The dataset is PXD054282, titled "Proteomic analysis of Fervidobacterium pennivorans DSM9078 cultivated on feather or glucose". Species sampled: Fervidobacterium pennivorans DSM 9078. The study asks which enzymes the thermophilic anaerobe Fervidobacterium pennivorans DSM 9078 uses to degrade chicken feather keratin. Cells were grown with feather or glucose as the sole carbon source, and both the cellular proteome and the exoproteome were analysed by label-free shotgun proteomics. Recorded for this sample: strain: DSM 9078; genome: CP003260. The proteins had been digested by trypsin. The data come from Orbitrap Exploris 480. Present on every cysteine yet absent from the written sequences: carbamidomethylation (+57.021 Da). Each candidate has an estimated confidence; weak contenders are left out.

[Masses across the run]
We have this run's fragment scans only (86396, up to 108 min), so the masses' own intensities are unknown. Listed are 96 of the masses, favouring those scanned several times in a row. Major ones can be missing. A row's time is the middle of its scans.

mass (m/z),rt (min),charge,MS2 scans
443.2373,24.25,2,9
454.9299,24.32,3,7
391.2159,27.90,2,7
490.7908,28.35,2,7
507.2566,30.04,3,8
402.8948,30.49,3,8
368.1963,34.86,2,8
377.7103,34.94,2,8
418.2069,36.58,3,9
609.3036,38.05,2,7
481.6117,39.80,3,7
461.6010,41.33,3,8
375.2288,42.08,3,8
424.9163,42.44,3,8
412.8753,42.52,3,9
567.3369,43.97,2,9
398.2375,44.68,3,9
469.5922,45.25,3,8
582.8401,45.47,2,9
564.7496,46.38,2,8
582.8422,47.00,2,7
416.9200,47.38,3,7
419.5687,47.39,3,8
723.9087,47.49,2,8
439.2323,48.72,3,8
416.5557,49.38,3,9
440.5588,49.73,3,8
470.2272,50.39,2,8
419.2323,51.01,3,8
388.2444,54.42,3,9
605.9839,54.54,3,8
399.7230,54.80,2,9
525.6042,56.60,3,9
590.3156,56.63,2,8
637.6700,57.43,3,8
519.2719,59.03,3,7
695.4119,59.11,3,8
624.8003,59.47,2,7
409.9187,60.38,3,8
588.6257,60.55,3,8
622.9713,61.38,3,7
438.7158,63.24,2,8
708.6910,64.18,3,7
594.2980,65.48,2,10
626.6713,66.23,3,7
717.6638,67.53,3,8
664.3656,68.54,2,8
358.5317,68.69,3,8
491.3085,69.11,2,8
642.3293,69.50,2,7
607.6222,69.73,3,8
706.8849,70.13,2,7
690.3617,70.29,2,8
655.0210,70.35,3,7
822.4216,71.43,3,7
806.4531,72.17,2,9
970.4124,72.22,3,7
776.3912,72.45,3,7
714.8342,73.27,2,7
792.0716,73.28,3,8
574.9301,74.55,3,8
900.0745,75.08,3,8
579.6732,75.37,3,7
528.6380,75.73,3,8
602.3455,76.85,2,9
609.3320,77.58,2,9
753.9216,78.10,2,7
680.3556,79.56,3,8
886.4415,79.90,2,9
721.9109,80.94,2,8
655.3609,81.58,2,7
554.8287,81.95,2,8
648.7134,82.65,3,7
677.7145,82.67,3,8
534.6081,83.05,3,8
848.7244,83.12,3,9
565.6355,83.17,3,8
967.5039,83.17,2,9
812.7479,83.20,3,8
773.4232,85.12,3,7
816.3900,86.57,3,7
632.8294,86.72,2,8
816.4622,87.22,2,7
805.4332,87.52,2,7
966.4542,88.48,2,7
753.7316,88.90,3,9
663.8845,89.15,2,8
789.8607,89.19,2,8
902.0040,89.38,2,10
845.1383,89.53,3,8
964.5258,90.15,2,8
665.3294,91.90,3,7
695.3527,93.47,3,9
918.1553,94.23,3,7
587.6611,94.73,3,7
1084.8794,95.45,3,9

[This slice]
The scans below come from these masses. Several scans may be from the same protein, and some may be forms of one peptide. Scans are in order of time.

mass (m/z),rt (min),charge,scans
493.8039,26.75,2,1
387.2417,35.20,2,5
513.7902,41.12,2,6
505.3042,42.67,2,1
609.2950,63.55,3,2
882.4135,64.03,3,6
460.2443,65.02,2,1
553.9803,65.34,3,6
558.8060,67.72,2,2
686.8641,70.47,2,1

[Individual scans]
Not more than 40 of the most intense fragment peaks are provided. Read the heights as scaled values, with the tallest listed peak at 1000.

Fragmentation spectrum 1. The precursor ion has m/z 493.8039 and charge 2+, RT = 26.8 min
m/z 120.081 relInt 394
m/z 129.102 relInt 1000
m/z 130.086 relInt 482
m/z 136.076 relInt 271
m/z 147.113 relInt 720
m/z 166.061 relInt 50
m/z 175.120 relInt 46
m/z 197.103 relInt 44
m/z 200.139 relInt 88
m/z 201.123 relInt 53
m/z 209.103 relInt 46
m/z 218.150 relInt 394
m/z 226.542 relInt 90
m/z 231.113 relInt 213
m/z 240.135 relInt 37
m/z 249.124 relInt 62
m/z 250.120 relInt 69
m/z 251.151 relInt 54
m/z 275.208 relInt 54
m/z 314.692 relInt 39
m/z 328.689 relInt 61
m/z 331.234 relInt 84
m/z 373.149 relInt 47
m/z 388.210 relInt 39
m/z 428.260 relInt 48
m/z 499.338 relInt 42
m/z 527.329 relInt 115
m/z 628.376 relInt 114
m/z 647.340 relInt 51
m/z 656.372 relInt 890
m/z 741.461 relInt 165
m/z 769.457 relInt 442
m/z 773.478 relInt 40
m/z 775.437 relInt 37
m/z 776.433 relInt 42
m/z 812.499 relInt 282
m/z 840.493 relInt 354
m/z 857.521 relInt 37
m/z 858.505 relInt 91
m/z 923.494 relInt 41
Ions assigned: 129.102: y1-H2O, 130.086: y1-NH3, 147.113: y1, 197.103: b2-NH3, 200.139: y2-H2O, 201.123: y2-NH3, 218.150: y2, 328.689: b6^2+, 331.234: y3, 428.260: b4, 499.338: a5, 527.329: b5, 628.376: a6, 656.372: b6, 741.461: a7, 769.457: b7, 773.478: y7, 812.499: a8, 840.493: b8
Peptide candidates:
  GRTIVELAK, probability 99%
Protein: DUF3798 domain-containing protein (Ferpe_1690, H9UE05)

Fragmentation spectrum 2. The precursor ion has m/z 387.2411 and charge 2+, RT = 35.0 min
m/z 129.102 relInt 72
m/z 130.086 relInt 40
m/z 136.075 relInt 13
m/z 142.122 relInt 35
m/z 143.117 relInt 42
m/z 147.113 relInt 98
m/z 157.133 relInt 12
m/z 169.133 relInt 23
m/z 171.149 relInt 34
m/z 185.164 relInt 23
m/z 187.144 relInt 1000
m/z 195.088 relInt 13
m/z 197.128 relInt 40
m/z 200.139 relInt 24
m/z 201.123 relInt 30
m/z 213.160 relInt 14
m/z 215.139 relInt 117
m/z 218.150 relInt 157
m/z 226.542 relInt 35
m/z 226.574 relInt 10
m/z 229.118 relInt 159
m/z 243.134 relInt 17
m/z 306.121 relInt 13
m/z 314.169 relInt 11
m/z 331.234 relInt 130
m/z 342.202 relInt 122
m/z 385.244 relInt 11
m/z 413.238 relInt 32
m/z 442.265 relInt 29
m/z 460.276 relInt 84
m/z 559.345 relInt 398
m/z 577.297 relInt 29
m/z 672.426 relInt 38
Relative to scan 1, this peptide measures about 213.13 Da lighter. Shared peaks include scan 1's y1, y2 and y3. Moved by the same mass: scan 1's b4 to 215.139 (b2 here).
Ions assigned: 129.102: y1-H2O, 130.086: y1-NH3, 147.113: y1, 185.164: internal-IV-CO, 187.144: a2, 197.128: b2-H2O, 200.139: y2-H2O, 201.123: y2-NH3, 213.160: internal-IV, 215.139: b2, 218.150: y2, 229.118: internal-VE, 243.134: internal-EL, 314.169: internal-ELA, 331.234: y3, 342.202: internal-IVE, 413.238: internal-VELA, 442.265: y4-H2O, 460.276: y4, 559.345: y5, 672.426: y6
Peptide candidates:
  TIVELAK, probability 99%
Protein: DUF3798 domain-containing protein (Ferpe_1690, H9UE05)

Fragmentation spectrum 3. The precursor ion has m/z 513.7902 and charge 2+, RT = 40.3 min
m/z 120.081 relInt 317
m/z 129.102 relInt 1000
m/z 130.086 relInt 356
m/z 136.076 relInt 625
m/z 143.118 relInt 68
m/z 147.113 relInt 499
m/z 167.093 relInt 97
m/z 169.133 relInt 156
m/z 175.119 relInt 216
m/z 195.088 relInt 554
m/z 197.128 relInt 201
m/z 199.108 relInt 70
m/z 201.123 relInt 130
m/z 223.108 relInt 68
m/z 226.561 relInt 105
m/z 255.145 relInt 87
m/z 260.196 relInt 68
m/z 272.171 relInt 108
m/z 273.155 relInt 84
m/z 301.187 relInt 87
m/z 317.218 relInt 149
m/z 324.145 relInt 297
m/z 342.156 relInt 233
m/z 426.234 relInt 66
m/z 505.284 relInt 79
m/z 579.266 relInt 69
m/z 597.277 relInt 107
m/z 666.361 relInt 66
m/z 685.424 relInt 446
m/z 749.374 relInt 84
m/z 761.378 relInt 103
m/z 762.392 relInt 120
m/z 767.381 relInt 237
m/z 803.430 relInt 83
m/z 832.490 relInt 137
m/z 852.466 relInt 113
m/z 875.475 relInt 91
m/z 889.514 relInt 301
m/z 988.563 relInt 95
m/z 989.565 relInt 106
Ions assigned: 120.081: imm. F, 129.102: y1-H2O, 130.086: y1-NH3, 147.113: y1, 167.093: a2, 195.088: b2, 260.196: y2, 317.218: y3, 324.145: b3-H2O, 342.156: b3, 426.234: internal-PGTLG, 579.266: b6-H2O, 597.277: b6, 685.424: y7, 749.374: b8-H2O, 767.381: b8, 832.490: y8, 889.514: y9
Peptide candidates:
  HGFPGTLGIK, probability 99%
Protein: DUF3798 domain-containing protein (Ferpe_1690, H9UE05)

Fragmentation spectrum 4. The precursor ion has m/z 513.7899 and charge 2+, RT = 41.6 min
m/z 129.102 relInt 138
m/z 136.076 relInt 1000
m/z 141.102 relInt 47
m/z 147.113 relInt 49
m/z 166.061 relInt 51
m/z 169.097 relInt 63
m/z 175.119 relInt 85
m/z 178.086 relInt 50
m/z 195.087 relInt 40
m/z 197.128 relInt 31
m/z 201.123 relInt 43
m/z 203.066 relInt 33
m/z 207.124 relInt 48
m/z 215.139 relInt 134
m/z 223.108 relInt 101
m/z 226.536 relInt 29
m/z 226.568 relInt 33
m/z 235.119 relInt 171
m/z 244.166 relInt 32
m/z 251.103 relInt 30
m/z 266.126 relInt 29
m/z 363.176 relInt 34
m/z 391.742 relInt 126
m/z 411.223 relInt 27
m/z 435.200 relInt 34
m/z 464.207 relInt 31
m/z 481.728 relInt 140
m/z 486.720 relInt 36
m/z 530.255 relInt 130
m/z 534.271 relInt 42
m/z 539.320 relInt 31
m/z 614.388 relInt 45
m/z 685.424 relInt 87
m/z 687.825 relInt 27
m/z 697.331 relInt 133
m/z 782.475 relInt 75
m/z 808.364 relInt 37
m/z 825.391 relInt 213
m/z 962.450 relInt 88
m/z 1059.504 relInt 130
The same precursor as scan 3. The peaks in common include scan 3's b2, y1 and y7.
Ions assigned: 129.102: y1-H2O, 147.113: y1, 195.087: b2, 685.424: y7
Peptide candidates:
  HGFPGTLGIK, probability 60%
Protein: DUF3798 domain-containing protein (Ferpe_1690, H9UE05), if the peptide is right

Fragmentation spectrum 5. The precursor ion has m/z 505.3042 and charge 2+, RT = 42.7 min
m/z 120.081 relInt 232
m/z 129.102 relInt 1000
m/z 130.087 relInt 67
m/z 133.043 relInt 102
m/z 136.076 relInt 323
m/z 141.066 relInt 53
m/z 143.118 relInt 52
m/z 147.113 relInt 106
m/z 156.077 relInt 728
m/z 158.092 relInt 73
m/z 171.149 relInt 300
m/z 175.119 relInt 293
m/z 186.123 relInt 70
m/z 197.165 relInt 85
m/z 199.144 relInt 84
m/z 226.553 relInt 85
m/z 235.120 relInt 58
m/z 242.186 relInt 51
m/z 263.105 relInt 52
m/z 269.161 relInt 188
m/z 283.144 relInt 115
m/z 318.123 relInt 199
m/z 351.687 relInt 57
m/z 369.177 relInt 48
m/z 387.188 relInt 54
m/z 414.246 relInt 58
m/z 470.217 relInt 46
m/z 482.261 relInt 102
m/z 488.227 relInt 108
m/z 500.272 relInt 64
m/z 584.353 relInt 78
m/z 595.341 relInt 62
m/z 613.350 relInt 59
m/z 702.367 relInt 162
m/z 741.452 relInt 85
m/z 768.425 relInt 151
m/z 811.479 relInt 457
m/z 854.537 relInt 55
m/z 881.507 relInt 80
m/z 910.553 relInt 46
Ions assigned: 156.077: y1, 242.186: b2, 269.161: y2, 387.188: internal-GVET, 741.452: b7, 768.425: y7, 854.537: b8, 881.507: y8
Peptide candidates:
  KLGVETIIH, probability 98%
Protein: DUF3798 domain-containing protein (Ferpe_1690, H9UE05)

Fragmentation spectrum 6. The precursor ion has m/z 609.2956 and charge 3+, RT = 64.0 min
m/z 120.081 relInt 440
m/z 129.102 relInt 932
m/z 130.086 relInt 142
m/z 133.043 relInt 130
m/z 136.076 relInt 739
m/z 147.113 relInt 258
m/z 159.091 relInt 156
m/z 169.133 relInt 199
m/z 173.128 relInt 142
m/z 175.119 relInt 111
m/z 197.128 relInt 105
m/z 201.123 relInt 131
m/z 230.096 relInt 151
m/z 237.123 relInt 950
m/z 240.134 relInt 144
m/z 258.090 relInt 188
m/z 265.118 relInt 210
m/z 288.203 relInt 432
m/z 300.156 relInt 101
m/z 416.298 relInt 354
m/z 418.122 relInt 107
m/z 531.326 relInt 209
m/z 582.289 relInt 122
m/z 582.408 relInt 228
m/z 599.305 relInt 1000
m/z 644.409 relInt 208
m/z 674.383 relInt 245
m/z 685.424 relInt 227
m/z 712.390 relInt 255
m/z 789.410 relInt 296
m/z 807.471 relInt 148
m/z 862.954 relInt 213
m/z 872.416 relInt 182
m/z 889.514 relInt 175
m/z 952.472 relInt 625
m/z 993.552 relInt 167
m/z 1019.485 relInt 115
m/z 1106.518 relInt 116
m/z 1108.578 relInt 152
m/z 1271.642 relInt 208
Relative to scan 3, this peptide measures about 799.30 Da heavier. Shared peaks include that scan's y1, y7 and y9.
Ions assigned: 120.081: imm. F, 129.102: y1-H2O, 130.086: y1-NH3, 133.043: imm. C(cam), 147.113: y1, 230.096: a2, 258.090: b2, 418.122: b3, 685.424: y7, 889.514: y9
Peptide candidates:
  PCCPSPTHGFPGTLGIK, probability 90%
Protein: DUF3798 domain-containing protein (Ferpe_1690, H9UE05)

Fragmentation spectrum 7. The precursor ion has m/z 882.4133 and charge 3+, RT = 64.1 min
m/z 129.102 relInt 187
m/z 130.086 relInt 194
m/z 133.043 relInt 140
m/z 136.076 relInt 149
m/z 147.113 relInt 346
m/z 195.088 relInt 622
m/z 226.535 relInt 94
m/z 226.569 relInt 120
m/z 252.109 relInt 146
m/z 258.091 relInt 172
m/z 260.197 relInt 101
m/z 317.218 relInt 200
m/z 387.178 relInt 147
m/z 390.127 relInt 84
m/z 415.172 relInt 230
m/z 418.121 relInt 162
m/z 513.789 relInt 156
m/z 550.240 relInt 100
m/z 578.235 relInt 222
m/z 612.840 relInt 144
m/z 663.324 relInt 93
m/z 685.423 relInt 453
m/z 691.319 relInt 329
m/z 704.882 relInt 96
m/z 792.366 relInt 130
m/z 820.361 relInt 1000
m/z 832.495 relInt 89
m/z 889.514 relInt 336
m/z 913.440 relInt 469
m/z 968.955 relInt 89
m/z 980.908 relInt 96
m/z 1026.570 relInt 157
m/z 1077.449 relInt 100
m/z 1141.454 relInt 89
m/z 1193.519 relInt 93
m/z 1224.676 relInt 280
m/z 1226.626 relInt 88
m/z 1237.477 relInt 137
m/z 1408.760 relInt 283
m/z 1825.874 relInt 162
Relative to scan 6, this peptide measures about 819.35 Da heavier. Shared peaks include that scan's y1, y7 and y9. Shifted by that mass: scan 6's b2 to 1077.449 (b9 here), b3 to 1237.477 (b10 here).
Ions assigned: 129.102: y1-H2O, 130.086: y1-NH3, 133.043: imm. C(cam), 136.076: imm. Y, 147.113: y1, 195.088: b2, 252.109: b3, 258.091: internal-PC, 260.197: y2, 317.218: y3, 387.178: a4, 415.172: b4, 418.121: internal-PCC, 513.789: y10^2+, 550.240: a5, 578.235: b5, 612.840: y12^2+, 663.324: a6, 685.423: y7, 691.319: b6, 704.882: y14^2+, 792.366: a7, 820.361: b7, 832.495: y8, 889.514: y9, 913.440: y17^2+, 968.955: y18-H2O^2+, 980.908: b17^2+, 1026.570: y10, 1077.449: b9, 1193.519: b22^2+, 1224.676: y12, 1237.477: b10, 1408.760: y14, 1825.874: y17
Peptide candidates:
  HGGYYLEPCCPSPTHGFPGTLGIK, probability 99%
Protein: DUF3798 domain-containing protein (Ferpe_1690, H9UE05)

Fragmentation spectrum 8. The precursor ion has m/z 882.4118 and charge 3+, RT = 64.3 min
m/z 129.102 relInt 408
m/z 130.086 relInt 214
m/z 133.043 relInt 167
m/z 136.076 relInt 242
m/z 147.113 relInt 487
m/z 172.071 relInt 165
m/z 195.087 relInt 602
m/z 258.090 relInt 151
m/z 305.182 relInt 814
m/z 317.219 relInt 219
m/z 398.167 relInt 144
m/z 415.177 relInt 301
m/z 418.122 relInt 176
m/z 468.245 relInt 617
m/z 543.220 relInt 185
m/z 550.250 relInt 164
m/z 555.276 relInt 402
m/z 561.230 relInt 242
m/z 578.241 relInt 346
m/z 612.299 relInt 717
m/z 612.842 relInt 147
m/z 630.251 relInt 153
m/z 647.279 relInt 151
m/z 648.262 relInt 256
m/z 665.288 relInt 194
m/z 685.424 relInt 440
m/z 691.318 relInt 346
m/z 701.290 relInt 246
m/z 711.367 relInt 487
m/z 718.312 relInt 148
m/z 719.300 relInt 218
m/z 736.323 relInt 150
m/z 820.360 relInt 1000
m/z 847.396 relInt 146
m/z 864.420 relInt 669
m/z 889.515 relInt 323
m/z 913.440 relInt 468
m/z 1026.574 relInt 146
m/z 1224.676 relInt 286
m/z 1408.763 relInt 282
Same precursor as scan 7 and at about the same time. The peaks in common include scan 7's y3, y7, y9, y10, y12, y12^2+, y14 and y17^2+.
Ions assigned: 129.102: y1-H2O, 130.086: y1-NH3, 133.043: imm. C(cam), 136.076: imm. Y, 147.113: y1, 195.087: b2, 258.090: internal-PC, 317.219: y3, 415.177: b4, 418.122: internal-PCC, 578.241: b5, 612.842: y12^2+, 685.424: y7, 691.318: b6, 820.360: b7, 889.515: y9, 913.440: y17^2+, 1026.574: y10, 1224.676: y12, 1408.763: y14
Peptide candidates:
  HGGYYLEPCCPSPTHGFPGTLGIK, probability 99%
Protein: DUF3798 domain-containing protein (Ferpe_1690, H9UE05)

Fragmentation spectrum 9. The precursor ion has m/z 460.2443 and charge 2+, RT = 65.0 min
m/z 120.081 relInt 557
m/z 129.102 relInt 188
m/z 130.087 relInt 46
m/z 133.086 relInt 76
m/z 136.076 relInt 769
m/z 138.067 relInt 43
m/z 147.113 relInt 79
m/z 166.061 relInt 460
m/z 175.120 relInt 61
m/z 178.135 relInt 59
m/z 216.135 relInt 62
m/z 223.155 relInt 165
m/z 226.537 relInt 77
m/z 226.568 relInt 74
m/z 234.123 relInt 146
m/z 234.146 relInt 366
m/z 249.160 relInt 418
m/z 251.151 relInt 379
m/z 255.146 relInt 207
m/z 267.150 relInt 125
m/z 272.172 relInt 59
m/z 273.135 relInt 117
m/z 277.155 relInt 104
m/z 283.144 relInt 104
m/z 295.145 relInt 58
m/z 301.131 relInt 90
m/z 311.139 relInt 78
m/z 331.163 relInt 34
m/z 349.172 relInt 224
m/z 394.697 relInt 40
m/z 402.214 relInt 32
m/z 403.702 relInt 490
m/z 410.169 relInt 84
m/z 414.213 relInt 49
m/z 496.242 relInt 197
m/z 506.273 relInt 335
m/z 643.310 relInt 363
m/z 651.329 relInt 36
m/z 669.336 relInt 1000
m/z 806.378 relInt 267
Ions assigned: 120.081: imm. F, 136.076: imm. Y, 175.120: y1, 223.155: a2, 251.151: b2, 255.146: y2-NH3, 272.172: y2, 273.135: internal-HY-CO, 301.131: internal-HY, 394.697: y6-H2O^2+, 402.214: y3-NH3, 403.702: y6^2+, 414.213: b3, 506.273: y4, 651.329: y5-H2O, 669.336: y5
Peptide candidates:
  IHYSFPR, probability 99%
Protein: DUF3798 domain-containing protein (Ferpe_1690, H9UE05)

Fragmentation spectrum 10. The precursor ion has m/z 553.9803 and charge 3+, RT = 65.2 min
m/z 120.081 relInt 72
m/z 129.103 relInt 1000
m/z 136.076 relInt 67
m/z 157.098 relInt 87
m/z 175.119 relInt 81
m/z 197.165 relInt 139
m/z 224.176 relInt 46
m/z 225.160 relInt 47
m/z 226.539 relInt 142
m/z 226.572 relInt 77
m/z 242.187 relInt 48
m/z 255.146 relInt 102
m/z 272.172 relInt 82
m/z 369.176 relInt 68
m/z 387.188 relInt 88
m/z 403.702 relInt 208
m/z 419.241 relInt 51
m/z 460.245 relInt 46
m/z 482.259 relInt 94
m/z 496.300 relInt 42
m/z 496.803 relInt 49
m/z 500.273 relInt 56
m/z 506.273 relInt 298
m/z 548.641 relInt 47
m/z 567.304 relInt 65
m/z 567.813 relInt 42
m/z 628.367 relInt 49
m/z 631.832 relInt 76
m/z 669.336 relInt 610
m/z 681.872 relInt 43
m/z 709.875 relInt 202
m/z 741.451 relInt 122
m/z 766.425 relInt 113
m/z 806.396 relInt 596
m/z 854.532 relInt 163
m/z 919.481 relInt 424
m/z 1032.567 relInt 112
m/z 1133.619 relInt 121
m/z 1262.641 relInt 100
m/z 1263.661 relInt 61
Against scan 5, this peptide measures about 650.33 Da heavier. Shared peaks include scan 5's b2, b7 and b8. Shifted by that mass: scan 5's y1 to 806.396 (y6 here), y2 to 919.481 (y7 here).
Ions assigned: 120.081: imm. F, 129.103: internal-GV-CO, 136.076: imm. Y, 157.098: internal-GV, 175.119: y1, 224.176: b2-H2O, 225.160: b2-NH3, 242.187: b2, 255.146: y2-NH3, 272.172: y2, 387.188: internal-GVET, 403.702: y6^2+, 419.241: y3, 460.245: y7^2+, 496.300: b9^2+, 496.803: b9^2+ isotope, 506.273: y4, 628.367: b6, 631.832: y10^2+, 669.336: y5, 709.875: y12^2+, 741.451: b7, 766.425: y13^2+, 806.396: y6, 854.532: b8, 919.481: y7, 1032.567: y8, 1133.619: y9
Peptide candidates:
  KLGVETIIHYSFPR, probability 99%
Protein: DUF3798 domain-containing protein (Ferpe_1690, H9UE05)

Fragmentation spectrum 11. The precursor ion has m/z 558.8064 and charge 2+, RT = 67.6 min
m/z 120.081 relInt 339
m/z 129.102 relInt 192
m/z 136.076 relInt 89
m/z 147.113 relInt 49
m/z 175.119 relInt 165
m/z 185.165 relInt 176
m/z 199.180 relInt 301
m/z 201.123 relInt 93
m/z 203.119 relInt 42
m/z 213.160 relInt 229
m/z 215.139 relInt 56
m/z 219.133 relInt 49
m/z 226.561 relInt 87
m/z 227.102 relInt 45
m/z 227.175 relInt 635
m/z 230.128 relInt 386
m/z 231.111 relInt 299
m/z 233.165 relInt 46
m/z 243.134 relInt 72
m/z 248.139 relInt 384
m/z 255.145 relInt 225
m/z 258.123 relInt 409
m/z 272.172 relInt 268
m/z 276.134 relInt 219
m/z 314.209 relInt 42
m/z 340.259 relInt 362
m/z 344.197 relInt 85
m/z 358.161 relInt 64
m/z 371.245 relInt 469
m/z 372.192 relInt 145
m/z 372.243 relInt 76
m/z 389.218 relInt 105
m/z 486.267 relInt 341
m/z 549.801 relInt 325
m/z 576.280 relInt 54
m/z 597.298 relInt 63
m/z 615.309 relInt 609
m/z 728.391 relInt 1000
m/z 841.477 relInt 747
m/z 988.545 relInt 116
Ions assigned: 120.081: imm. F, 175.119: y1, 199.180: internal-IL-CO, 215.139: internal-LE-CO, 227.175: internal-IL, 243.134: internal-LE, 248.139: a2, 255.145: y2-NH3, 258.123: b2-H2O, 272.172: y2, 276.134: b2, 358.161: internal-LED, 372.192: b3-NH3, 389.218: b3, 486.267: y4, 549.801: p-H2O^2+, 597.298: y5-H2O, 615.309: y5, 728.391: y6, 841.477: y7, 988.545: y8
Peptide candidates:
  QFILEDVPR, probability 99%
Protein: DUF3798 domain-containing protein (Ferpe_1690, H9UE05)

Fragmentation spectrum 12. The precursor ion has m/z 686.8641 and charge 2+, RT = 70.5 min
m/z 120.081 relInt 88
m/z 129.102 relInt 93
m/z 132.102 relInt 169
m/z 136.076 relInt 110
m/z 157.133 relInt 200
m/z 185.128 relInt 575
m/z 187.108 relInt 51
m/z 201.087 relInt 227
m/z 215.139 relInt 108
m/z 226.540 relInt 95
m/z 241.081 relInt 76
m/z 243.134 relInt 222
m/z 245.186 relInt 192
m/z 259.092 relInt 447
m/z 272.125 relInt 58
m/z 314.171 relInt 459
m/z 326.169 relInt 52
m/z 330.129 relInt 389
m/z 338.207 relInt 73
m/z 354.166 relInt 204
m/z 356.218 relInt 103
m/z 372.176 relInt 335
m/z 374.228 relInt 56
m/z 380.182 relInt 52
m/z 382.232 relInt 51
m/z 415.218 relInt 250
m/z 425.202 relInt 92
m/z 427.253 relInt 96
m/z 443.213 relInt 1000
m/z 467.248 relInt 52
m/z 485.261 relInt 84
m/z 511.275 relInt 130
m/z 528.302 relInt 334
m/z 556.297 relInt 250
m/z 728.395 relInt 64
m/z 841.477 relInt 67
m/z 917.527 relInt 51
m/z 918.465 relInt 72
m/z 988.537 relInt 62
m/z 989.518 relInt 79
Compared with scan 11, the neutral mass is about 256.12 Da heavier. The peaks in common include scan 11's y6, y7 and y8.
Ions assigned: 120.081: imm. F, 728.395: y6, 841.477: y7, 988.537: y8
Peptide candidates:
  GAQQFILEDVPR, probability 65%
Protein: DUF3798 domain-containing protein (Ferpe_1690, H9UE05), if the peptide is right

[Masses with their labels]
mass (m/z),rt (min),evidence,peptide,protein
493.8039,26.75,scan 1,GRTIVELAK,DUF3798 domain-containing protein (H9UE05)
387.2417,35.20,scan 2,TIVELAK,DUF3798 domain-containing protein (H9UE05)
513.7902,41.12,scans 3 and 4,HGFPGTLGIK,DUF3798 domain-containing protein (H9UE05)
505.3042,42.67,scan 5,KLGVETIIH,DUF3798 domain-containing protein (H9UE05)
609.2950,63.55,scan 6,PCCPSPTHGFPGTLGIK,DUF3798 domain-containing protein (H9UE05)
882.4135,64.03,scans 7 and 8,HGGYYLEPCCPSPTHGFPGTLGIK,DUF3798 domain-containing protein (H9UE05)
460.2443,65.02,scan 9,IHYSFPR,DUF3798 domain-containing protein (H9UE05)
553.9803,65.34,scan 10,KLGVETIIHYSFPR,DUF3798 domain-containing protein (H9UE05)
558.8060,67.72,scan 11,QFILEDVPR,DUF3798 domain-containing protein (H9UE05)
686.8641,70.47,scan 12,GAQQFILEDVPR (uncertain),"DUF3798 domain-containing protein (H9UE05), if the peptide is right"

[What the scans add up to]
- Scans 1, 2, 3, 5, 6, 7, 8, 9, 10 and 11: 9 peptides of DUF3798 domain-containing protein (Ferpe_1690, H9UE05). These scans cover residues 138-160, 204-212 and 241-264 of its 371 residues. Scans 4 and 12 may belong here too.